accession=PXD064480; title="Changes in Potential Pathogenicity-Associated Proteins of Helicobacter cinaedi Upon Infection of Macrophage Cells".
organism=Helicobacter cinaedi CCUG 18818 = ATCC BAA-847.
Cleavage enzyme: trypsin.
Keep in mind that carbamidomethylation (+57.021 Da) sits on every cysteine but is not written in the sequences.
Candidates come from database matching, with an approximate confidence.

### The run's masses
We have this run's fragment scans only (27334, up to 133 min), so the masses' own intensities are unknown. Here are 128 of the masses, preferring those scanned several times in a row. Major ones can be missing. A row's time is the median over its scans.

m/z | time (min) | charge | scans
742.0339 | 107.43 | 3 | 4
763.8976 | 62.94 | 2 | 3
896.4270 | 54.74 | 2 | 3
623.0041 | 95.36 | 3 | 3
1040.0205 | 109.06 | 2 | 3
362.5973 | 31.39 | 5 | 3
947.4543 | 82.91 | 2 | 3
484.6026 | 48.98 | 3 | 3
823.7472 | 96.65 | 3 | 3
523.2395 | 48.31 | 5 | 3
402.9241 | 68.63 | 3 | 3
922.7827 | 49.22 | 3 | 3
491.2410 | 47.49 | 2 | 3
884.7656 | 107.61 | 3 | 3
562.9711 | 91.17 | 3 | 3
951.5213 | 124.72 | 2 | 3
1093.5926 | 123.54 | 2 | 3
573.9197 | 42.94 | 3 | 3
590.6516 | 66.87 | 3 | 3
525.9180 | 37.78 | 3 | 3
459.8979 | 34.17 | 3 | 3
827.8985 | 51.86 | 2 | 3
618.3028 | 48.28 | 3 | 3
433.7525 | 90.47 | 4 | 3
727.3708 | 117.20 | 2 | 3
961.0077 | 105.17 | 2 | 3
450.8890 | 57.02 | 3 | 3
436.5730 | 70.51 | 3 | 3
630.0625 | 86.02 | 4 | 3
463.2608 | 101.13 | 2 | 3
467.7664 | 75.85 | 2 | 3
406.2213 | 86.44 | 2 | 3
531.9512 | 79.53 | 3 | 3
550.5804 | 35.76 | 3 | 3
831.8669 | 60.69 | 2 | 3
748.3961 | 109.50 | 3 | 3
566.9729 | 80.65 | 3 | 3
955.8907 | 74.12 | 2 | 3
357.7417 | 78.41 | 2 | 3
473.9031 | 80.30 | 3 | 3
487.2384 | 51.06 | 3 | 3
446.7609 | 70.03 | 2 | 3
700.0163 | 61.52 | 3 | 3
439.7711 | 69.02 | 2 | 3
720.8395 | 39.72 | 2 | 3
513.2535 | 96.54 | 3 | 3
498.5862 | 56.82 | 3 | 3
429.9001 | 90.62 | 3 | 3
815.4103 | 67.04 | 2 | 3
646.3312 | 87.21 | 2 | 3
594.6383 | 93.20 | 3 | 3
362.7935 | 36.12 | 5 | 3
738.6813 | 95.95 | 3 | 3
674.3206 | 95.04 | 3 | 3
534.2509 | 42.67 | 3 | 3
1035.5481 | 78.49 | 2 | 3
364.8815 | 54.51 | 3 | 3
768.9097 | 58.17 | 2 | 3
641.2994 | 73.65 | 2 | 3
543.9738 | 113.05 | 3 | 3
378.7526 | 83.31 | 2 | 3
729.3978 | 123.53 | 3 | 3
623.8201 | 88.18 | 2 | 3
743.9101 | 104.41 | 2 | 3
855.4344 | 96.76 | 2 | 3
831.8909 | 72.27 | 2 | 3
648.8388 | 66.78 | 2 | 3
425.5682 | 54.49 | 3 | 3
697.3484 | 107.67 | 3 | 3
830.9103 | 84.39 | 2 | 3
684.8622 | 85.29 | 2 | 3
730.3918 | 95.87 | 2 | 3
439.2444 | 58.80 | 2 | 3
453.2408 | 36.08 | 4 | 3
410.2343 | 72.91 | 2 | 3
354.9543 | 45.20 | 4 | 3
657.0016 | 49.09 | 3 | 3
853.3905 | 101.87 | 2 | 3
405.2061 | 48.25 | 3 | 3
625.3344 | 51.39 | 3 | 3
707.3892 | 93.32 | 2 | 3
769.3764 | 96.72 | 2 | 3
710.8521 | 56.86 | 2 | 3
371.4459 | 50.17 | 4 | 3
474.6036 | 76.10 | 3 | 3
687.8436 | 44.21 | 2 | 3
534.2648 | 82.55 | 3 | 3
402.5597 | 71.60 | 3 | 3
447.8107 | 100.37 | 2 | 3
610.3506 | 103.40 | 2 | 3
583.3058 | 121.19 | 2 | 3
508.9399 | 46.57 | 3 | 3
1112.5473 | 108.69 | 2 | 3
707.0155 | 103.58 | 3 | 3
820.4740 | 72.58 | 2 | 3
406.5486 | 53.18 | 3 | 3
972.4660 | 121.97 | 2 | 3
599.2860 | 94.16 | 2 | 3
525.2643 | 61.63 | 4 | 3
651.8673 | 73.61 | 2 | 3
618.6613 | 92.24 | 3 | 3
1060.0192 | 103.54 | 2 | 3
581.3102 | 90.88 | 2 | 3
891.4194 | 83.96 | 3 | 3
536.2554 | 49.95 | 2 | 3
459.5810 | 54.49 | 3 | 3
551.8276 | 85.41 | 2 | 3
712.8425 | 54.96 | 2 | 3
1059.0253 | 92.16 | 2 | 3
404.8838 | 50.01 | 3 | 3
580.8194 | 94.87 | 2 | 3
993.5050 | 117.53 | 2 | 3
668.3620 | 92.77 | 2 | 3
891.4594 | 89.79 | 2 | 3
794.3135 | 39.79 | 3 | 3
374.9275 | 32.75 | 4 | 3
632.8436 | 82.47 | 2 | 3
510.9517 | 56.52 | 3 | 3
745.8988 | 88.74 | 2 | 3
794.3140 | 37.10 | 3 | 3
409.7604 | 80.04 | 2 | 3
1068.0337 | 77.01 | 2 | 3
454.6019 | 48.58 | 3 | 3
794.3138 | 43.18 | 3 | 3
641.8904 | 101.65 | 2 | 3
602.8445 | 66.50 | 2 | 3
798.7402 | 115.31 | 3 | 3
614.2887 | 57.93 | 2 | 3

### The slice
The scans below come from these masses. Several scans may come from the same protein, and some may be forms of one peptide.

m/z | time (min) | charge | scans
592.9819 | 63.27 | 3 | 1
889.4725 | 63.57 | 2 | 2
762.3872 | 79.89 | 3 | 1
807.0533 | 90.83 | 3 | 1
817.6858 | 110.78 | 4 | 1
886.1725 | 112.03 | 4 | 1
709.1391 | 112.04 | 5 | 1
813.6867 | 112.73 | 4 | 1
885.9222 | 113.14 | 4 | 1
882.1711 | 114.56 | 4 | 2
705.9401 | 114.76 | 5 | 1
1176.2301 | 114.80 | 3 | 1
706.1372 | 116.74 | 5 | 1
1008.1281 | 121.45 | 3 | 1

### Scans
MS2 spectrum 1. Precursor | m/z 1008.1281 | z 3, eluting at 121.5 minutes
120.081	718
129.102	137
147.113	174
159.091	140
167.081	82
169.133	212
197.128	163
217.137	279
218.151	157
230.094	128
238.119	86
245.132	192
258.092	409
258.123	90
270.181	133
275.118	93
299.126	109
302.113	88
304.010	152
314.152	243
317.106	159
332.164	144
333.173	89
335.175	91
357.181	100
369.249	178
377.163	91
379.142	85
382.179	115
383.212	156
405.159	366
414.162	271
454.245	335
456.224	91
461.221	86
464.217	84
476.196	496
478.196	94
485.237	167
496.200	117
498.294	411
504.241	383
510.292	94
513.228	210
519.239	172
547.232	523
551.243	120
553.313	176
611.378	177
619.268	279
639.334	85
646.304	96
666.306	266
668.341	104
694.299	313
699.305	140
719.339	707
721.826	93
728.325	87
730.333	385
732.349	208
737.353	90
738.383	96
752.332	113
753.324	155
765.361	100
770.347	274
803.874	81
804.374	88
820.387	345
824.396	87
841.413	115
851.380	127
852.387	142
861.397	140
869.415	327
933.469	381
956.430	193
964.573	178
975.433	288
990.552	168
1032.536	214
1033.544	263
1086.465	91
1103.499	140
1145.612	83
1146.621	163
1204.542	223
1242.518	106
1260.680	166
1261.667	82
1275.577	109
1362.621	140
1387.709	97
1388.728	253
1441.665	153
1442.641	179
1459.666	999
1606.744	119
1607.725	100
Potential peptides:
- DSNPVWAVPCFAAFPSATQNELN[Deamidated]GNDAK with an M+1 precursor [highly likely, 90%]
Protein: Glutamate dehydrogenase (gdhA, A0AAI8MPV1)
Fragment annotation: 120.081 = immonium F, 129.102 = y1-H2O, 147.113 = y1, 159.091 = immonium W, 218.151 = y2, 317.106 = b3, 333.173 = y3, 379.142 = internal CFA, 405.159 = internal PCF, 414.162 = b4, 454.245 = internal PVWA, 476.196 = internal PCFA, 485.237 = a5, 496.200 = b5-NH3, 504.241 = y5, 513.228 = b5, 547.232 = internal PCFAA, 553.313 = internal PVWAV, 619.268 = y6, 694.299 = internal PCFAAF, 699.305 = b6, 721.826 = y14-NH3++, 730.333 = y14++, 732.349 = y7, 752.332 = b7-H2O, 753.324 = b7-NH3, 770.347 = b7, 803.874 = y15++, 804.374 = y15++ M+1, 852.387 = b8-NH3, 861.397 = y8, 869.415 = b8, 975.433 = y9, 1086.465 = y10-NH3, 1103.499 = y10, 1204.542 = y11, 1275.577 = y12, 1362.621 = y13, 1441.665 = y14-H2O, 1442.641 = y14-NH3, 1459.666 = y14, 1606.744 = y15

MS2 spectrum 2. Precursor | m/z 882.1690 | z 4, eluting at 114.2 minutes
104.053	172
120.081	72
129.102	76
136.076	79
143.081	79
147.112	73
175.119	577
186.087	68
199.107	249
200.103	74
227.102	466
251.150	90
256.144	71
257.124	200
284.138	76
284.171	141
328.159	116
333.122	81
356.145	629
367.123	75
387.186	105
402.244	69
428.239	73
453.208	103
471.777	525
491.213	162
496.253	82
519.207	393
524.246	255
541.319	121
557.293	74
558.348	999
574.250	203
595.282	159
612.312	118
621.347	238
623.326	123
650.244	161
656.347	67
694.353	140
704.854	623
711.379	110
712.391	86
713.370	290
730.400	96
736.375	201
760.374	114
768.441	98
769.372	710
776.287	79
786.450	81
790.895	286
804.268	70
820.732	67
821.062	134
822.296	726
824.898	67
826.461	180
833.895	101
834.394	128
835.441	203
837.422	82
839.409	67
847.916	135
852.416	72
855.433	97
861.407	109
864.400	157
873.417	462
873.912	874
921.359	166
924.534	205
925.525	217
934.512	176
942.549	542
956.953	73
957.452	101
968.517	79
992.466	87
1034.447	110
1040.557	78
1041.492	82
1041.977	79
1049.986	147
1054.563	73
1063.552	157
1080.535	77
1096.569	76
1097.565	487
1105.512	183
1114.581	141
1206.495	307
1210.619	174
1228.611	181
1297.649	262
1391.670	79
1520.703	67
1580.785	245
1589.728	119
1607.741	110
Potential peptides:
- AANAGGVAVSGLEMAQN[Deamidated]ASMNPWSFEVVDSHLHK [highly likely, 90%]
Protein: Glutamate dehydrogenase (gdhA, A0AAI8MPV1)
Fragment annotation: 104.053 = immonium M, 120.081 = immonium F, 129.102 = y1-H2O, 143.081 = b2, 147.112 = y1, 186.087 = internal AGG, 257.124 = b3, 284.171 = y2, 328.159 = b4, 333.122 = internal SMN, 387.186 = internal SGLE, 453.208 = internal DSHL, 524.246 = b7-NH3, 595.282 = b8-NH3, 612.312 = b8, 621.347 = y5, 694.353 = b9-NH3, 711.379 = b9, 736.375 = y6, 790.895 = y13++, 835.441 = y7, 837.422 = b11-H2O, 839.409 = y14-NH3++, 847.916 = y14++, 855.433 = b11, 934.512 = y8, 956.953 = y16++, 957.452 = y16++ M+1, 968.517 = b12, 992.466 = y17++, 1049.986 = y18++, 1063.552 = y9, 1080.535 = b13-NH3, 1097.565 = b13, 1105.512 = y19-NH3++, 1210.619 = y10, 1297.649 = y11, 1580.785 = y13

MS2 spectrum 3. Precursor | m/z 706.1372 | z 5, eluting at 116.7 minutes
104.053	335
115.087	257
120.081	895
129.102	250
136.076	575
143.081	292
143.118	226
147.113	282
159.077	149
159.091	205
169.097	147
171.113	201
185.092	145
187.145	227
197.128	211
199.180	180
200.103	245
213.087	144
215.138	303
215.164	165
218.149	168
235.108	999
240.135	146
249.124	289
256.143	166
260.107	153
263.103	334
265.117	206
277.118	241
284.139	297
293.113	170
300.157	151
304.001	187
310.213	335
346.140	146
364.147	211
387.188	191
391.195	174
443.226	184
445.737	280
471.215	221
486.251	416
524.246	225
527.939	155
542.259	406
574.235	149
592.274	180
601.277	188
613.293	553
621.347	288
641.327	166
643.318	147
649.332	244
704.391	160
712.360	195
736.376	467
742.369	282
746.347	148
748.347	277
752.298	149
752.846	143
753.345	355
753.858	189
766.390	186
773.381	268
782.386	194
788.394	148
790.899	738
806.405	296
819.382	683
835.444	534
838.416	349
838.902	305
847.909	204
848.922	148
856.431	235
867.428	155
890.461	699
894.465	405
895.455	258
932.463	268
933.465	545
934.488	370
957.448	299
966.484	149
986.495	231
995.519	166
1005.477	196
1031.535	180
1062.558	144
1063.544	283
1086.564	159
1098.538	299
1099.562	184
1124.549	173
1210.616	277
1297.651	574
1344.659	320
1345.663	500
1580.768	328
Potential peptides:
- AAN[Deamidated]AGGVAVSGLEMAQNASMNPWSFEVVDSHLHK with an M+1 precursor [highly likely, 90%]
Protein: Glutamate dehydrogenase (gdhA, A0AAI8MPV1)
Fragment annotation: 104.053 = immonium M, 115.087 = a2, 120.081 = immonium F, 129.102 = y1-H2O, 143.081 = b2, 147.113 = y1, 159.091 = immonium W, 300.157 = internal GLE, 346.140 = internal SFE-H2O, 364.147 = internal SFE, 387.188 = internal SGLE, 524.246 = b7-H2O, 542.259 = b7, 613.293 = b8, 621.347 = y5, 649.332 = y11++, 712.360 = b9, 736.376 = y6, 742.369 = y12++, 746.347 = internal PWSFEV, 782.386 = y13-NH3++, 790.899 = y13++, 835.444 = y7, 838.416 = b11-H2O, 838.902 = y14-H2O++, 847.909 = y14++, 856.431 = b11, 1063.544 = y9, 1098.538 = b13, 1210.616 = y10, 1297.651 = y11, 1580.768 = y13

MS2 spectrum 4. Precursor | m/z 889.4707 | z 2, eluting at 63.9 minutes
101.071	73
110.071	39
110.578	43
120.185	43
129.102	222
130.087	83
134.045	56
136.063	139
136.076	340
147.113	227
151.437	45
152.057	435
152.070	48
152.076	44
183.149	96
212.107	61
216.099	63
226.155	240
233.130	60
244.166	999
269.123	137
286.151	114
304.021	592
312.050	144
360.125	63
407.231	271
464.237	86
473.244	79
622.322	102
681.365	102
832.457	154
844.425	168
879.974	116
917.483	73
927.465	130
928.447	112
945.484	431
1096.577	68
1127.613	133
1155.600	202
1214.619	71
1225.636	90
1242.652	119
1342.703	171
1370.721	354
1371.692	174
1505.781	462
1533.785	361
Potential peptides:
- ERPQAVYTPISQYPK with an M+1 precursor [almost certain, 99%]
Protein: Glutamate dehydrogenase (gdhA, A0AAI8MPV1)
Fragment annotation: 101.071 = immonium Q, 129.102 = y1-H2O, 130.087 = y1-NH3, 136.076 = immonium Y, 147.113 = y1, 216.099 = internal SQ, 226.155 = y2-H2O, 244.166 = y2, 269.123 = b2-NH3, 286.151 = b2, 407.231 = y3, 464.237 = b8-H2O++, 473.244 = b8++, 622.322 = y5, 681.365 = b6, 832.457 = y7, 844.425 = b7, 879.974 = precursor-H2O++, 917.483 = a8, 927.465 = b8-H2O, 928.447 = b8-NH3, 945.484 = b8, 1096.577 = y9, 1155.600 = b10, 1225.636 = b11-NH3, 1242.652 = b11, 1370.721 = b12, 1505.781 = a13, 1533.785 = b13

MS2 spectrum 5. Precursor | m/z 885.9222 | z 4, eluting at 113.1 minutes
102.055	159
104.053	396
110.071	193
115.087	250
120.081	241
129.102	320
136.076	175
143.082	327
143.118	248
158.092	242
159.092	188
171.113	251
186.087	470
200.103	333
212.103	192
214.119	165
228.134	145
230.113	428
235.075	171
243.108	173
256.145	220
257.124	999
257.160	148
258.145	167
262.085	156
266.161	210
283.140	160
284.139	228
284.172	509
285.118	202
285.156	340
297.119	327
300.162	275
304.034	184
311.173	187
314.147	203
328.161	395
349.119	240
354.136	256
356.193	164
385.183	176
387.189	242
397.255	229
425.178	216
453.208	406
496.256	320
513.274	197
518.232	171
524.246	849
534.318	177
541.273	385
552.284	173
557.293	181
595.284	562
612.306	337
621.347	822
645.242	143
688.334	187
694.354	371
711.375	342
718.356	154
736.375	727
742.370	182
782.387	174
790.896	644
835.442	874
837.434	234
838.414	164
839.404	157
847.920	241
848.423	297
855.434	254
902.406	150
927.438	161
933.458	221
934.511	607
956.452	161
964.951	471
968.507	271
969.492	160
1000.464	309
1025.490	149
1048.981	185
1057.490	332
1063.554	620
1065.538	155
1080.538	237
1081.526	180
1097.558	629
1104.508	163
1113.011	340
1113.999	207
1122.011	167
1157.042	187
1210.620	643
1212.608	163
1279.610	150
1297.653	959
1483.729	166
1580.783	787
Against scan 2, this peptide measures about 15.01 Da heavier. Recurring here: scan 2's y7, y8, y9, y10, y11, y13, y13++ and y14++. Moved by the same mass, divided by the ion's charge: that scan's y18++ to 1057.490.
Potential peptides:
- AANAGGVAVSGLEMAQNASM[Oxidation]NPWSFEVVDSHLHK [almost certain, 99%]
Protein: Glutamate dehydrogenase (gdhA, A0AAI8MPV1)
Fragment annotation: 102.055 = immonium E, 104.053 = immonium M, 110.071 = immonium H, 115.087 = a2, 120.081 = immonium F, 129.102 = y1-H2O, 143.082 = b2, 143.118 = internal VA-CO, 158.092 = internal AN-CO, 159.092 = immonium W, 171.113 = internal VA, 186.087 = internal AN, 200.103 = internal AQ, 212.103 = internal NP, 214.119 = internal GGV, 228.134 = internal GVA, 235.075 = internal SM[Oxidation], 243.108 = internal QN, 256.145 = internal PW-CO, 257.124 = b3, 258.145 = internal AVS, 262.085 = internal M[Oxidation]N, 266.161 = y2-H2O, 284.139 = internal PW, 284.172 = y2, 285.156 = internal AGGV, 314.147 = internal AQN, 328.161 = b4, 349.119 = internal SM[Oxidation]N, 385.183 = b5, 387.189 = internal SGLE, 397.255 = y3, 425.178 = b6-NH3, 453.208 = internal DSHL, 513.274 = a7, 524.246 = b7-NH3, 534.318 = y4, 541.273 = b7, 595.284 = b8-NH3, 612.306 = b8, 621.347 = y5, 694.354 = b9-NH3, 711.375 = b9, 718.356 = y6-H2O, 736.375 = y6, 742.370 = y12++, 782.387 = y13-NH3++, 790.896 = y13++, 835.442 = y7, 839.404 = y14-NH3++, 847.920 = y14++, 848.423 = y14++ M+1, 855.434 = b11, 934.511 = y8, 964.951 = y16++, 968.507 = b12, 1000.464 = y17++, 1025.490 = y18-CH4SO++, 1048.981 = y18-NH3++, 1057.490 = y18++, 1063.554 = y9, 1080.538 = b13-NH3, 1097.558 = b13, 1113.011 = y19-NH3++, 1157.042 = y20++, 1210.620 = y10, 1297.653 = y11, 1483.729 = y12, 1580.783 = y13

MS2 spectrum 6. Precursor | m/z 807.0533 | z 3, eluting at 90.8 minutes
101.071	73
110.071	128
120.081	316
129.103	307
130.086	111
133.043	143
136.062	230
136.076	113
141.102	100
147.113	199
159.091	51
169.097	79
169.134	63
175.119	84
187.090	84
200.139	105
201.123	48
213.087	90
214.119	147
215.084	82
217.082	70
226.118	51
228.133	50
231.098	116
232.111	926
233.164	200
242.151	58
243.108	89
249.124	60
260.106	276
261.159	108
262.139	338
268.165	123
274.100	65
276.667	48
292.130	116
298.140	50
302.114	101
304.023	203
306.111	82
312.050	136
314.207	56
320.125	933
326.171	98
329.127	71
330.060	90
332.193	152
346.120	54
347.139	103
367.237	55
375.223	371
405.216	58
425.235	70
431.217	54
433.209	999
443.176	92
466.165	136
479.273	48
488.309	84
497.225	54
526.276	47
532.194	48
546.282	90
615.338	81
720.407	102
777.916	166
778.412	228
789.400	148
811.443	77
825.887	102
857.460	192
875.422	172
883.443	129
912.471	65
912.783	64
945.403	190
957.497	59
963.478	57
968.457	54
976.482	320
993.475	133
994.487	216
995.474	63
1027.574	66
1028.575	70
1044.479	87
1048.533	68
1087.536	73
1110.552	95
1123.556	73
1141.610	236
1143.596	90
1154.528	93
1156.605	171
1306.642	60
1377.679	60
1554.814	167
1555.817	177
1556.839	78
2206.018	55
Potential peptides:
- CVSEGANM[Oxidation]PSTIEAVHQFINAK [highly likely, 90%]
Protein: Glutamate dehydrogenase (gdhA, A0AAI8MPV1)
Fragment annotation: 101.071 = immonium Q, 110.071 = immonium H, 120.081 = immonium F, 129.103 = y1-H2O, 130.086 = y1-NH3, 133.043 = a1, 147.113 = y1, 200.139 = y2-H2O, 201.123 = y2-NH3, 232.111 = a2, 243.108 = internal GAN, 260.106 = b2, 329.127 = b3-H2O, 332.193 = y3, 347.139 = b3, 431.217 = internal STIE, 526.276 = internal HQFI, 720.407 = y6, 777.916 = y14++, 778.412 = y14++ M+1, 857.460 = y7, 963.478 = y18-H2O++, 1027.574 = y9, 1028.575 = y9 M+1, 1044.479 = b19++, 1156.605 = y10, 1554.814 = y14, 1555.817 = y14 M+1

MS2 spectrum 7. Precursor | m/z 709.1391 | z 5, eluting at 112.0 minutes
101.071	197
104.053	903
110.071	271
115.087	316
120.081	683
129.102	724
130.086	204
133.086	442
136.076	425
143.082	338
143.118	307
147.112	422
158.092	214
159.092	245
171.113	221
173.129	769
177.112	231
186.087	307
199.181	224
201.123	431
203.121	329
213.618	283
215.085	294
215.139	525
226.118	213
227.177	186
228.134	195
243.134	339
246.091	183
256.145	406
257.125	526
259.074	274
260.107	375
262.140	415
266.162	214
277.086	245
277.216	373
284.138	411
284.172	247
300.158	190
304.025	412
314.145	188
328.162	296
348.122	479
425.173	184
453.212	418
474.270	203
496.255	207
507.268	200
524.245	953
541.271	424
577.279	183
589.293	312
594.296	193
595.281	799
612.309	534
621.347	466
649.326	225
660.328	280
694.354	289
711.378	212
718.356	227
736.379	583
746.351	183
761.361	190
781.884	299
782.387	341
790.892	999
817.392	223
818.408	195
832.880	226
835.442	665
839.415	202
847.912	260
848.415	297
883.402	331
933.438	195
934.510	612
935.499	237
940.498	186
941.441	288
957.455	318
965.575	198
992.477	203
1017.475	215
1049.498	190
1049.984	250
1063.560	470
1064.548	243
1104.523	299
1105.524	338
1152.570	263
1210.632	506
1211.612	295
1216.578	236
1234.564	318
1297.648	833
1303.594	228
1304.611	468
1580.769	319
Potential peptides:
- AANAGGVAVSGLEM[Oxidation]AQNASMNPWSFEVVDSHLHK with an M+1 precursor [highly likely, 95%]
Protein: Glutamate dehydrogenase (gdhA, A0AAI8MPV1)
Fragment annotation: 101.071 = immonium Q, 104.053 = immonium M, 110.071 = immonium H, 115.087 = a2, 120.081 = immonium F, 129.102 = y1-H2O, 130.086 = y1-NH3, 143.082 = b2, 143.118 = internal VA-CO, 147.112 = y1, 158.092 = internal AN-CO, 159.092 = immonium W, 171.113 = internal VA, 186.087 = internal AN, 215.139 = internal LE-CO, 228.134 = internal GVA, 243.134 = internal LE, 246.091 = internal MN, 256.145 = internal PW-CO, 257.125 = b3, 259.074 = internal EM[Oxidation]-H2O, 266.162 = y2-H2O, 277.086 = internal EM[Oxidation], 284.138 = internal PW, 284.172 = y2, 300.158 = internal GLE, 314.145 = internal AQN, 328.162 = b4, 348.122 = internal EM[Oxidation]A, 425.173 = b6-NH3, 453.212 = internal DSHL, 524.245 = b7-NH3, 541.271 = b7, 594.296 = b8-H2O, 595.281 = b8-NH3, 612.309 = b8, 621.347 = y5, 649.326 = y11++, 694.354 = b9-NH3, 711.378 = b9, 718.356 = y6-H2O, 736.379 = y6, 746.351 = internal PWSFEV, 781.884 = y13-H2O++, 782.387 = y13-NH3++, 790.892 = y13++, 818.408 = y7-NH3, 835.442 = y7, 839.415 = y14-NH3++, 847.912 = y14++, 848.415 = y14++ M+1, 934.510 = y8, 992.477 = y17++, 1049.498 = y18++, 1063.560 = y9, 1104.523 = y19-H2O++, 1210.632 = y10, 1297.648 = y11, 1580.769 = y13

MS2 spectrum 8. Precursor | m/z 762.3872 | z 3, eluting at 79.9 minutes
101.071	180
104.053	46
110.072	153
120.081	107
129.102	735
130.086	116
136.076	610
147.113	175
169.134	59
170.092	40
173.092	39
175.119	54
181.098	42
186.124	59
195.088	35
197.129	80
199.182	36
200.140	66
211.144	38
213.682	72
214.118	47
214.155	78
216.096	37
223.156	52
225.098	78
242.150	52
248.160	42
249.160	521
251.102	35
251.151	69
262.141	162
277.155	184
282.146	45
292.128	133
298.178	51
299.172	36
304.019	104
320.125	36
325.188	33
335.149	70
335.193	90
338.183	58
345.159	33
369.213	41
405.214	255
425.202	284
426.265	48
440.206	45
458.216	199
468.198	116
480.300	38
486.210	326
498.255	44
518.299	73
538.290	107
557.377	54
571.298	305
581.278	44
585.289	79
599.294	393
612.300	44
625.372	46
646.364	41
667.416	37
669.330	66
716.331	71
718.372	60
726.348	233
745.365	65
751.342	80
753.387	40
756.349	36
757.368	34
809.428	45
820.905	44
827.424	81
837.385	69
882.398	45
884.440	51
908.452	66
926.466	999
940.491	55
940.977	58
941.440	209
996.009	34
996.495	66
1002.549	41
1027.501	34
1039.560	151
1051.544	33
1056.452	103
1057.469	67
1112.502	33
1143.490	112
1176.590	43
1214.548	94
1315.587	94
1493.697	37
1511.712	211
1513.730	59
Potential peptides:
- LYQLGAKPVTASDSQGMIYDK [almost certain, 99%]
Protein: Glutamate dehydrogenase (gdhA, A0AAI8MPV1)
Fragment annotation: 101.071 = immonium Q, 104.053 = immonium M, 129.102 = y1-H2O, 130.086 = y1-NH3, 136.076 = immonium Y, 147.113 = y1, 242.150 = internal LGA, 249.160 = a2, 262.141 = y2, 277.155 = b2, 298.178 = internal PVT, 299.172 = internal QLG, 369.213 = internal PVTA, 405.214 = b3, 425.202 = y3, 518.299 = b4, 538.290 = y4, 646.364 = b6, 669.330 = y5, 726.348 = y6, 756.349 = y14++, 837.385 = y7-NH3, 884.440 = y17++, 940.977 = y18++, 941.440 = y8, 996.009 = y19-H2O++, 996.495 = y19-NH3++, 1056.452 = y9, 1143.490 = y10, 1214.548 = y11, 1315.587 = y12, 1493.697 = y14-H2O, 1511.712 = y14
Probable second peptide in the scan: GGFSHIPIMSYSTK, 2+, precursor 762.88. Ions: 248.160 = y2, 335.193 = y3, 486.210 = b5, 498.255 = y4, 585.289 = y5, 599.294 = b6, 716.331 = y6, 809.428 = b8, 926.466 = y8, 1027.501 = b10

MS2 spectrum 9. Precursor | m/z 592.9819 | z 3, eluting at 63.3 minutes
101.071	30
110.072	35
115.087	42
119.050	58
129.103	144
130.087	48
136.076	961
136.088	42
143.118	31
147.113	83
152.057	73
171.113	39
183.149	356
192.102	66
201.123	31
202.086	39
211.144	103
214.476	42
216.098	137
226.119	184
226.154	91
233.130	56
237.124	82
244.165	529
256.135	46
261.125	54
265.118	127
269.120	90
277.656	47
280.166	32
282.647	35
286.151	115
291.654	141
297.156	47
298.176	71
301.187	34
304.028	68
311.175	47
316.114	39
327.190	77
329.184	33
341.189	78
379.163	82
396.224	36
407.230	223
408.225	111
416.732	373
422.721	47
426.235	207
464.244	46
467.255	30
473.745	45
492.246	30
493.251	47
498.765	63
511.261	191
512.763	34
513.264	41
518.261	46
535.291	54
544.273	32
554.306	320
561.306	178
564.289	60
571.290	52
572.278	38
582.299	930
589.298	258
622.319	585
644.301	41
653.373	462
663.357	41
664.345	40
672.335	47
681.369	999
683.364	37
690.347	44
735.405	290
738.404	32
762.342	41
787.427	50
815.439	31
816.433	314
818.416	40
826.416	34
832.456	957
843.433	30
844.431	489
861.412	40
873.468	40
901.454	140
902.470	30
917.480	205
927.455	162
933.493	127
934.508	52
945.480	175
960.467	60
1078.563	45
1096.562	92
Potential peptides:
- ERPQAVYTPISQYPK [almost certain, 99%]
Protein: Glutamate dehydrogenase (gdhA, A0AAI8MPV1)
Fragment annotation: 101.071 = immonium Q, 129.103 = y1-H2O, 130.087 = y1-NH3, 136.076 = immonium Y, 143.118 = internal AV-CO, 147.113 = y1, 171.113 = internal AV, 183.149 = internal PI-CO, 201.123 = internal IS, 211.144 = internal PI, 216.098 = internal SQ, 226.119 = internal PQ, 226.154 = y2-H2O, 233.130 = internal YP-CO, 237.124 = internal YT-CO, 244.165 = y2, 256.135 = b4++, 261.125 = internal YP, 265.118 = internal YT, 269.120 = b2-NH3, 280.166 = internal PIS-H2O, 282.647 = b5-H2O++, 286.151 = b2, 291.654 = b5++, 297.156 = internal PQA, 298.176 = internal PIS, 329.184 = internal ISQ, 341.189 = b6++, 379.163 = internal SQY, 396.224 = internal PQAV, 407.230 = y3, 416.732 = y7++, 422.721 = b7++, 426.235 = internal PISQ, 467.255 = y8++, 492.246 = internal ISQY, 493.251 = b4-H2O, 511.261 = b4, 512.763 = b9-H2O++, 513.264 = b9-H2O++ M+1, 518.261 = y4-NH3, 535.291 = y4, 554.306 = a5, 564.289 = b5-H2O, 582.299 = b5, 589.298 = internal PISQY, 622.319 = y5, 653.373 = a6, 663.357 = b6-H2O, 664.345 = b6-NH3, 681.369 = b6, 735.405 = y6, 815.439 = y7-NH3, 816.433 = a7, 826.416 = b7-H2O, 832.456 = y7, 844.431 = b7, 917.480 = a8, 933.493 = y8, 945.480 = b8, 1078.563 = y9-H2O, 1096.562 = y9

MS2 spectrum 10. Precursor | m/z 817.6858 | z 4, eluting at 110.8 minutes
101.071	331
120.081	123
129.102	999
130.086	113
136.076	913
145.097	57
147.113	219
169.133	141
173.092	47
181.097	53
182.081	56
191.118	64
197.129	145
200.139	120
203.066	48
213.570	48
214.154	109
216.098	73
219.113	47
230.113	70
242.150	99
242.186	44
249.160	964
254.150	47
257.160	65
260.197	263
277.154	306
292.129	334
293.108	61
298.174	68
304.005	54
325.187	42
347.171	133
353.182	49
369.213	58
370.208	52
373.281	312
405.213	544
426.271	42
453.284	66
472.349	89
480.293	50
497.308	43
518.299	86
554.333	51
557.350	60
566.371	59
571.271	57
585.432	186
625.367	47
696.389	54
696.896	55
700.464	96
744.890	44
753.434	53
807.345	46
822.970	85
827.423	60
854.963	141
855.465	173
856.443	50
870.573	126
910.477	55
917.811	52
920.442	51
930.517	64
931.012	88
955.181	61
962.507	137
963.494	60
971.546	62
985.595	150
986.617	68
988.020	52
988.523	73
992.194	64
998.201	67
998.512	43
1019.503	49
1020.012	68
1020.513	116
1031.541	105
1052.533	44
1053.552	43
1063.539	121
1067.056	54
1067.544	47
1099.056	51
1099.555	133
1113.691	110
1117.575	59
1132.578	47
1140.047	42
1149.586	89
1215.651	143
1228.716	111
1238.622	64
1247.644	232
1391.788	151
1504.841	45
Against scan 8, this peptide measures about 982.57 Da heavier. Shared peaks include that scan's b2, b3, b4 and y1. Moved by the same mass, divided by the ion's charge: scan 8's y14++ to 1247.644 (y23++ here).
Potential peptides:
- LYQLGAKPVTASDSQGM[Oxidation]IYDKDGIDLVLLK [almost certain, 99%]
Protein: Glutamate dehydrogenase (gdhA, A0AAI8MPV1)
Fragment annotation: 101.071 = immonium Q, 129.102 = y1-H2O, 130.086 = y1-NH3, 136.076 = immonium Y, 145.097 = internal TA-CO, 147.113 = y1, 169.133 = internal PV-CO, 173.092 = internal TA, 197.129 = internal PV, 200.139 = internal AK, 203.066 = internal SD, 214.154 = internal QL-CO, 216.098 = internal SQ, 242.150 = internal QL, 242.186 = y2-H2O, 249.160 = a2, 257.160 = internal GAK, 260.197 = y2, 277.154 = b2, 292.129 = internal YQ, 298.174 = internal PVT, 369.213 = internal PVTA, 370.208 = internal QLGA, 373.281 = y3, 405.213 = b3, 426.271 = internal KPVT, 472.349 = y4, 518.299 = b4, 557.350 = y10++, 571.271 = internal PVTASD, 585.432 = y5, 696.389 = y12++, 696.896 = y12++ M+1, 700.464 = y6, 822.970 = y15-CH4SO++, 854.963 = y15++, 855.465 = y15++ M+1, 870.573 = y8, 910.477 = y16-NH3++, 955.181 = y27+++, 962.507 = y17++, 985.595 = y9, 988.020 = y18-CH4SO++, 988.523 = y18-CH4SO++ M+1, 1020.012 = y18++, 1020.513 = b19++, 1031.541 = y19-CH4SO++, 1063.539 = y19++, 1067.056 = y20-CH4SO++, 1099.056 = y20++, 1113.691 = y10, 1117.575 = y21-CH4SO++, 1149.586 = y21++, 1228.716 = y11, 1238.622 = y23-H2O++, 1247.644 = y23++, 1391.788 = y12, 1504.841 = y13

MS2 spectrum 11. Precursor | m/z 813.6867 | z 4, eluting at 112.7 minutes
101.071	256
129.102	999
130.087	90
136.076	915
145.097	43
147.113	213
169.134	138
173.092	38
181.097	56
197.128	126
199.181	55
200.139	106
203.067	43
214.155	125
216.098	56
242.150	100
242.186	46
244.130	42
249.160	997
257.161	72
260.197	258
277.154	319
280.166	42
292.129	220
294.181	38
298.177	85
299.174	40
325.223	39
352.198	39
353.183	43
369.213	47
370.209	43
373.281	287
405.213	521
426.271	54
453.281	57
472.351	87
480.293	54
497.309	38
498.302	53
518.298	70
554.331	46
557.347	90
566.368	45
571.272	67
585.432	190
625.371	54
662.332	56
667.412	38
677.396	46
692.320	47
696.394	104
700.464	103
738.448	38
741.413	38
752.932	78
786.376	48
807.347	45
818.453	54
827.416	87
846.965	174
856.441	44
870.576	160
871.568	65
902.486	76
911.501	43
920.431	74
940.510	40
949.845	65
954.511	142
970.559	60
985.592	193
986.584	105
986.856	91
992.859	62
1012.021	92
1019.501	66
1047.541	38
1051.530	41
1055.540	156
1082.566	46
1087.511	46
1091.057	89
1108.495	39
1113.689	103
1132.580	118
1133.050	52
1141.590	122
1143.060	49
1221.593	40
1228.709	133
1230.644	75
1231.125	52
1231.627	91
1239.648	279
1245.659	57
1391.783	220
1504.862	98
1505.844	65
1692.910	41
Compared with scan 10, the neutral mass is about 16.00 Da lighter. Recurring here: that scan's y6, y9, y10, y10++, y11, y12, y12++ and y13. Moved by the same mass, divided by the ion's charge: that scan's y15++ to 846.965, y17++ to 954.511, y18++ to 1012.021, y19++ to 1055.540, y20++ to 1091.057.
Potential peptides:
- LYQLGAKPVTASDSQGMIYDKDGIDLVLLK [almost certain, 99%]
Protein: Glutamate dehydrogenase (gdhA, A0AAI8MPV1)
Fragment annotation: 101.071 = immonium Q, 129.102 = y1-H2O, 130.087 = y1-NH3, 136.076 = immonium Y, 145.097 = internal TA-CO, 147.113 = y1, 169.134 = internal PV-CO, 173.092 = internal TA, 197.128 = internal PV, 200.139 = internal AK, 203.067 = internal SD, 214.155 = internal QL-CO, 216.098 = internal SQ, 242.150 = internal QL, 242.186 = y2-H2O, 244.130 = internal DK, 249.160 = a2, 257.161 = internal GAK, 260.197 = y2, 277.154 = b2, 280.166 = internal PVT-H2O, 292.129 = internal YQ, 298.177 = internal PVT, 299.174 = internal QLG, 325.223 = internal KPV, 369.213 = internal PVTA, 370.209 = internal QLGA, 373.281 = y3, 405.213 = b3, 426.271 = internal KPVT, 472.351 = y4, 518.298 = b4, 557.347 = y10++, 571.272 = internal PVTASD, 585.432 = y5, 696.394 = y12++, 700.464 = y6, 752.932 = y13++, 818.453 = y14++, 846.965 = y15++, 902.486 = y16-NH3++, 949.845 = y27+++, 954.511 = y17++, 985.592 = y9, 1012.021 = y18++, 1055.540 = y19++, 1091.057 = y20++, 1113.689 = y10, 1132.580 = y21-H2O++, 1141.590 = y21++, 1228.709 = y11, 1230.644 = y23-H2O++, 1231.125 = y23-NH3++, 1231.627 = y23-NH3++ M+1, 1239.648 = y23++, 1391.783 = y12, 1504.862 = y13, 1692.910 = y15

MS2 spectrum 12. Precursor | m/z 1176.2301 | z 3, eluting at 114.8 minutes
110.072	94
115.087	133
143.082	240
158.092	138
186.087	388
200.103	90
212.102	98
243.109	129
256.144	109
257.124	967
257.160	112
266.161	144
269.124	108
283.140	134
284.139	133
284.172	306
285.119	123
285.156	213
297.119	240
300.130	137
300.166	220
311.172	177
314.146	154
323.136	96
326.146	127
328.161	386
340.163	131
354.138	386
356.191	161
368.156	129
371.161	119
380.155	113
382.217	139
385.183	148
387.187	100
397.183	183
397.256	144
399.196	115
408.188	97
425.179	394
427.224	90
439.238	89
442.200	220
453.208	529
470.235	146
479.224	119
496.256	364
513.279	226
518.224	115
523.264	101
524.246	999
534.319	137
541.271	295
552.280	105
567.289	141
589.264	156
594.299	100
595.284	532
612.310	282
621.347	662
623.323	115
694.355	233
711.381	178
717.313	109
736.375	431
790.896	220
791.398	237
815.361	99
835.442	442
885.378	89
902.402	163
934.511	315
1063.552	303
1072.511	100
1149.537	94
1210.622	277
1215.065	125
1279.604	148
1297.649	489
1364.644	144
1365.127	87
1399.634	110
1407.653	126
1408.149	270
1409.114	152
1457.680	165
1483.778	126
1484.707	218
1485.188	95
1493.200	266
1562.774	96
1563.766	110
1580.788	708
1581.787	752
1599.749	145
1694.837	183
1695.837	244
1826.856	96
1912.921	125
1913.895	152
Potential peptides:
- AANAGGVAVSGLEMAQNASMN[Deamidated]PWSFEVVDSHLHK with an M+1 precursor [more likely than not, 70%]
- AANAGGVAVSGLEMAQN[Deamidated]ASMNPWSFEVVDSHLHK with an M+1 precursor [less likely, 15%]
Protein: Glutamate dehydrogenase (gdhA, A0AAI8MPV1)
Fragment annotation (first sequence): 110.072 = immonium H, 115.087 = a2, 143.082 = b2, 158.092 = internal AN-CO, 186.087 = internal AN, 200.103 = internal AQ, 243.109 = internal QN, 256.144 = internal PW-CO, 257.124 = b3, 266.161 = y2-H2O, 284.139 = internal PW, 284.172 = y2, 285.156 = internal AGGV, 300.130 = internal NAGG, 300.166 = a4, 314.146 = internal AQN, 328.161 = b4, 368.156 = b5-NH3, 385.183 = b5, 387.187 = internal SGLE, 397.256 = y3, 425.179 = b6-NH3, 442.200 = b6, 453.208 = internal DSHL, 513.279 = a7, 523.264 = b7-H2O, 524.246 = b7-NH3, 534.319 = y4, 541.271 = b7, 594.299 = b8-H2O, 595.284 = b8-NH3, 612.310 = b8, 621.347 = y5, 694.355 = b9-NH3, 711.381 = b9, 736.375 = y6, 790.896 = y13++, 791.398 = y13++ M+1, 835.442 = y7, 934.511 = y8, 1063.552 = y9, 1149.537 = y20++, 1210.622 = y10, 1215.065 = y21++, 1297.649 = y11, 1399.634 = y25-NH3++, 1408.149 = y25++, 1457.680 = y26++, 1493.200 = y27++, 1562.774 = y13-H2O, 1563.766 = y13-NH3, 1580.788 = y13, 1581.787 = y13 M+1, 1599.749 = y30++, 1826.856 = y15, 1913.895 = y16

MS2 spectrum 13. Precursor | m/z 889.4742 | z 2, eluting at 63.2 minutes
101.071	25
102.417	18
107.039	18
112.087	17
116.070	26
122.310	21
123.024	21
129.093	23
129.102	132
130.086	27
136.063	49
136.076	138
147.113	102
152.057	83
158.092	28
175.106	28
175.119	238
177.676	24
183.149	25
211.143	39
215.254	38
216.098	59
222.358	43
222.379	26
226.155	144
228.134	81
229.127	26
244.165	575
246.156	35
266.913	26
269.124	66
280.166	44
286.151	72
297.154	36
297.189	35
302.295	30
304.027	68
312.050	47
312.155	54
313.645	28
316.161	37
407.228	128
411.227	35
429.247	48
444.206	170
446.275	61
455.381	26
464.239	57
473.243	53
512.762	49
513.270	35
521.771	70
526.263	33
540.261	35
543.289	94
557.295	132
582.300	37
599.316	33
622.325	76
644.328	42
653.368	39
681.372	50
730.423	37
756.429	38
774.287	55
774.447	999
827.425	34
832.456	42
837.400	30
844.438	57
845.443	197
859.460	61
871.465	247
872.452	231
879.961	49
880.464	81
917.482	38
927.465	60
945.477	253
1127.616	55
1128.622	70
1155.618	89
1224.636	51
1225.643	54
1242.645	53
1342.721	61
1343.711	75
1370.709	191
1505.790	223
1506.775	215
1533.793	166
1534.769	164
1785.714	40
Potential peptides:
- ERPQAVYTPISQYPK with an M+1 precursor [highly likely, 90%]
Protein: Glutamate dehydrogenase (gdhA, A0AAI8MPV1)
Fragment annotation: 101.071 = immonium Q, 112.087 = immonium R-NH3, 129.102 = y1-H2O, 130.086 = y1-NH3, 136.076 = immonium Y, 147.113 = y1, 226.155 = y2-H2O, 244.165 = y2, 269.124 = b2-NH3, 286.151 = b2, 297.154 = internal PQA, 407.228 = y3, 464.239 = b8-H2O++, 473.243 = b8++, 512.762 = b9-H2O++, 521.771 = b9++, 582.300 = b5, 622.325 = y5, 681.372 = b6, 832.456 = y7, 844.438 = b7, 845.443 = b7 M+1, 879.961 = precursor-H2O++, 880.464 = precursor-NH3++, 917.482 = a8, 927.465 = b8-H2O, 945.477 = b8, 1127.616 = a10, 1128.622 = a10 M+1, 1155.618 = b10, 1224.636 = b11-H2O, 1225.643 = b11-H2O M+1, 1242.645 = b11, 1342.721 = a12, 1370.709 = b12, 1533.793 = b13

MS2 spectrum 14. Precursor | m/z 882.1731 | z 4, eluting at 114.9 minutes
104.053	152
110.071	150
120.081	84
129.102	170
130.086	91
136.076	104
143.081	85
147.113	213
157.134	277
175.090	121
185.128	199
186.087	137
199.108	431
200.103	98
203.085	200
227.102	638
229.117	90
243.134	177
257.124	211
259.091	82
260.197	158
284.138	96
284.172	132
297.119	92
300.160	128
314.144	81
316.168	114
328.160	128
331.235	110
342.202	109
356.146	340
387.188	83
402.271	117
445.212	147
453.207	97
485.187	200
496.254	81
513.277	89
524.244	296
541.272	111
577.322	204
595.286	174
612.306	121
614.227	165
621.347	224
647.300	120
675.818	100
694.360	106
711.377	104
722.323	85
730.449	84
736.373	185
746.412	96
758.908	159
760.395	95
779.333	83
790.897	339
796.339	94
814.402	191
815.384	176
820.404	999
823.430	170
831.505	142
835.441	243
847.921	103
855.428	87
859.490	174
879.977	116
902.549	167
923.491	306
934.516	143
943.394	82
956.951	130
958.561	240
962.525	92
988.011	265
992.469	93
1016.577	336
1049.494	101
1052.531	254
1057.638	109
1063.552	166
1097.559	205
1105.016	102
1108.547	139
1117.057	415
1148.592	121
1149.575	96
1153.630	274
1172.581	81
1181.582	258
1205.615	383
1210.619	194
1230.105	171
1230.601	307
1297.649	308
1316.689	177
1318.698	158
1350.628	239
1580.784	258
Potential peptides:
- AANAGGVAVSGLEMAQNASMNPWSFEVVDSHLHK with an M+1 precursor [almost certain, 98%]
Protein: Glutamate dehydrogenase (gdhA, A0AAI8MPV1)
Fragment annotation: 104.053 = immonium M, 110.071 = immonium H, 120.081 = immonium F, 129.102 = y1-H2O, 130.086 = y1-NH3, 143.081 = b2, 147.113 = y1, 186.087 = internal AGG, 257.124 = b3, 284.172 = y2, 314.144 = internal AQN, 328.160 = b4, 387.188 = internal SGLE, 445.212 = internal LEMA, 453.207 = internal DSHL, 513.277 = a7, 524.244 = b7-NH3, 541.272 = b7, 595.286 = b8-NH3, 612.306 = b8, 621.347 = y5, 711.377 = b9, 736.373 = y6, 790.897 = y13++, 835.441 = y7, 847.921 = y14++, 855.428 = b11, 934.516 = y8, 956.951 = y16++, 992.469 = y17++, 1049.494 = y18++, 1063.552 = y9, 1097.559 = b13, 1105.016 = y19-NH3++, 1210.619 = y10, 1297.649 = y11, 1580.784 = y13

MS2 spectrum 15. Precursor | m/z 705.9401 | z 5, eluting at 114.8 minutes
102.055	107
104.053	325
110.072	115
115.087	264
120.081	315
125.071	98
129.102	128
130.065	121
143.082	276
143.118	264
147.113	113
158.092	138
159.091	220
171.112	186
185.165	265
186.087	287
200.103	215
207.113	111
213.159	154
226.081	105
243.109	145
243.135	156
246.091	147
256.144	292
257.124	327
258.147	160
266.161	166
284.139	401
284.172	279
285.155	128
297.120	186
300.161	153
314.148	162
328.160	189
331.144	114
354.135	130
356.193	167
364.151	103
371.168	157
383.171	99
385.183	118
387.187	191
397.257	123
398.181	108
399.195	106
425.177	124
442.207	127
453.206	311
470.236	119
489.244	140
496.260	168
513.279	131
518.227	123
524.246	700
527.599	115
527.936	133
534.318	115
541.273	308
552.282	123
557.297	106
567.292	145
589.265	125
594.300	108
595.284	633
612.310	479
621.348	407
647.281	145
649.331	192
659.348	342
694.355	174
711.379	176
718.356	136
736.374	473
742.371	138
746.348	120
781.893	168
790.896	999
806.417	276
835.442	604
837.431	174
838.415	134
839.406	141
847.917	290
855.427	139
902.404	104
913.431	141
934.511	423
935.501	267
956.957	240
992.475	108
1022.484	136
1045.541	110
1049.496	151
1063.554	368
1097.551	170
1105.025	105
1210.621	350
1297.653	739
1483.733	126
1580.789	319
Potential peptides:
- AANAGGVAVSGLEMAQNASMNPWSFEVVDSHLHK with an M+1 precursor [almost certain, 98%]
Protein: Glutamate dehydrogenase (gdhA, A0AAI8MPV1)
Fragment annotation: 102.055 = immonium E, 104.053 = immonium M, 110.072 = immonium H, 115.087 = a2, 120.081 = immonium F, 125.071 = b2-H2O, 129.102 = y1-H2O, 143.082 = b2, 143.118 = internal VA-CO, 147.113 = y1, 158.092 = internal AN-CO, 159.091 = immonium W, 171.112 = internal VA, 186.087 = internal AN, 200.103 = internal AQ, 243.109 = internal QN, 243.135 = internal LE, 246.091 = internal MN, 256.144 = internal PW-CO, 257.124 = b3, 258.147 = internal AVS, 266.161 = y2-H2O, 284.139 = internal PW, 284.172 = y2, 285.155 = internal AGGV, 314.148 = internal AQN, 328.160 = b4, 331.144 = internal MAQ, 364.151 = internal SFE, 385.183 = b5, 387.187 = internal SGLE, 397.257 = y3, 398.181 = internal NPW, 425.177 = b6-NH3, 442.207 = b6, 453.206 = internal DSHL, 513.279 = a7, 524.246 = b7-NH3, 527.599 = y13+++, 527.936 = y13+++ M+1, 534.318 = y4, 541.273 = b7, 594.300 = b8-H2O, 595.284 = b8-NH3, 612.310 = b8, 621.348 = y5, 647.281 = internal PWSFE, 649.331 = y11++, 694.355 = b9-NH3, 711.379 = b9, 718.356 = y6-H2O, 736.374 = y6, 742.371 = y12++, 746.348 = internal PWSFEV, 781.893 = y13-H2O++, 790.896 = y13++, 835.442 = y7, 839.406 = y14-NH3++, 847.917 = y14++, 855.427 = b11, 913.431 = y15++, 934.511 = y8, 956.957 = y16++, 992.475 = y17++, 1045.541 = y9-H2O, 1049.496 = y18++, 1063.554 = y9, 1097.551 = b13, 1210.621 = y10, 1297.653 = y11, 1483.733 = y12, 1580.789 = y13

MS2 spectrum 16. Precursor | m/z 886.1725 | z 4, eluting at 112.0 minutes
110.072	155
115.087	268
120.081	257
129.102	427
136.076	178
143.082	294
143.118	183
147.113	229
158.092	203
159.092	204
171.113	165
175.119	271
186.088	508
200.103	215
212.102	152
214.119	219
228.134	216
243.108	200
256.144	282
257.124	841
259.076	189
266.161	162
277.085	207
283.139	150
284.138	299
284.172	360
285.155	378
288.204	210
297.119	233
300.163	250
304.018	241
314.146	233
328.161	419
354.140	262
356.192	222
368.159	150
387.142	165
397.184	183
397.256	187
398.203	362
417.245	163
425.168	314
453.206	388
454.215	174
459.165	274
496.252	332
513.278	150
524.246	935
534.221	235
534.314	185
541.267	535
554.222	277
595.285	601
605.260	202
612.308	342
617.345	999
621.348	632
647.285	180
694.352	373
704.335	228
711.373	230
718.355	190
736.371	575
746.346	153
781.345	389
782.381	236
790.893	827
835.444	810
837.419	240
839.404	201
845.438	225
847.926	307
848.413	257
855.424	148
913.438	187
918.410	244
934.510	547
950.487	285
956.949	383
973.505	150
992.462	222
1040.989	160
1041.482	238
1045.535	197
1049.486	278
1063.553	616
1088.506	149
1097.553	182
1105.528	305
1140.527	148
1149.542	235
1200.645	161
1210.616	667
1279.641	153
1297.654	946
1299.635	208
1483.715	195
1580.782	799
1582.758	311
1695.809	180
Potential peptides:
- AANAGGVAVSGLEM[Oxidation]AQNASMNPWSFEVVDSHLHK with an M+1 precursor [almost certain, 98%]
Protein: Glutamate dehydrogenase (gdhA, A0AAI8MPV1)
Fragment annotation: 110.072 = immonium H, 115.087 = a2, 120.081 = immonium F, 129.102 = y1-H2O, 143.082 = b2, 143.118 = internal VA-CO, 147.113 = y1, 158.092 = internal AN-CO, 159.092 = immonium W, 171.113 = internal VA, 186.088 = internal AN, 200.103 = internal AQ, 212.102 = internal NP, 214.119 = internal GGV, 228.134 = internal GVA, 243.108 = internal QN, 256.144 = internal PW-CO, 257.124 = b3, 259.076 = internal EM[Oxidation]-H2O, 266.161 = y2-H2O, 277.085 = internal EM[Oxidation], 284.138 = internal PW, 284.172 = y2, 285.155 = internal AGGV, 314.146 = internal AQN, 328.161 = b4, 368.159 = b5-NH3, 397.256 = y3, 453.206 = internal DSHL, 513.278 = a7, 524.246 = b7-NH3, 534.314 = y4, 541.267 = b7, 595.285 = b8-NH3, 612.308 = b8, 621.348 = y5, 647.285 = internal PWSFE, 694.352 = b9-NH3, 711.373 = b9, 718.355 = y6-H2O, 736.371 = y6, 746.346 = internal PWSFEV, 782.381 = y13-NH3++, 790.893 = y13++, 835.444 = y7, 837.419 = b11-H2O, 839.404 = y14-NH3++, 847.926 = y14++, 855.424 = b11, 913.438 = y15++, 934.510 = y8, 950.487 = b12-H2O, 956.949 = y16++, 992.462 = y17++, 1040.989 = y18-NH3++, 1041.482 = y18-NH3++ M+1, 1045.535 = y9-H2O, 1049.486 = y18++, 1063.553 = y9, 1097.553 = b13, 1140.527 = y20-NH3++, 1210.616 = y10, 1279.641 = y11-H2O, 1297.654 = y11, 1483.715 = y12, 1580.782 = y13

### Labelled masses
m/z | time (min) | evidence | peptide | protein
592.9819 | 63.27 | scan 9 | ERPQAVYTPISQYPK | gdhA
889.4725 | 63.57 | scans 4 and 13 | ERPQAVYTPISQYPK with an M+1 precursor | gdhA
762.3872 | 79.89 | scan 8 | LYQLGAKPVTASDSQGMIYDK | gdhA
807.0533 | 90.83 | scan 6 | CVSEGANM[Oxidation]PSTIEAVHQFINAK | gdhA
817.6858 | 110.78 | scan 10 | LYQLGAKPVTASDSQGM[Oxidation]IYDKDGIDLVLLK | gdhA
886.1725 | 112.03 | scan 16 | AANAGGVAVSGLEM[Oxidation]AQNASMNPWSFEVVDSHLHK with an M+1 precursor | gdhA
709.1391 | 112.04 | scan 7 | AANAGGVAVSGLEM[Oxidation]AQNASMNPWSFEVVDSHLHK with an M+1 precursor | gdhA
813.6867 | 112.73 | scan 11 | LYQLGAKPVTASDSQGMIYDKDGIDLVLLK | gdhA
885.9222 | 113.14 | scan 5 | AANAGGVAVSGLEMAQNASM[Oxidation]NPWSFEVVDSHLHK | gdhA
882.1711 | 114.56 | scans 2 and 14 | AANAGGVAVSGLEMAQNASMNPWSFEVVDSHLHK with an M+1 precursor | gdhA
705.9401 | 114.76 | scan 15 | AANAGGVAVSGLEMAQNASMNPWSFEVVDSHLHK with an M+1 precursor | gdhA
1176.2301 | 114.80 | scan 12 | AANAGGVAVSGLEMAQNASMN[Deamidated]PWSFEVVDSHLHK with an M+1 precursor (uncertain) | gdhA
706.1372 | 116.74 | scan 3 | AAN[Deamidated]AGGVAVSGLEMAQNASMNPWSFEVVDSHLHK with an M+1 precursor | gdhA
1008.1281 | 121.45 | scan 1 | DSNPVWAVPCFAAFPSATQNELN[Deamidated]GNDAK with an M+1 precursor | gdhA

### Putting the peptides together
- Scans 1, 2, 3, 4, 5, 6, 7, 8, 9, 10, 11, 12, 13, 14, 15 and 16: 6 peptides of Glutamate dehydrogenase (gdhA, A0AAI8MPV1). These scans cover residues 248-277, 293-335, 344-365 and 373-406 of its 450 residues.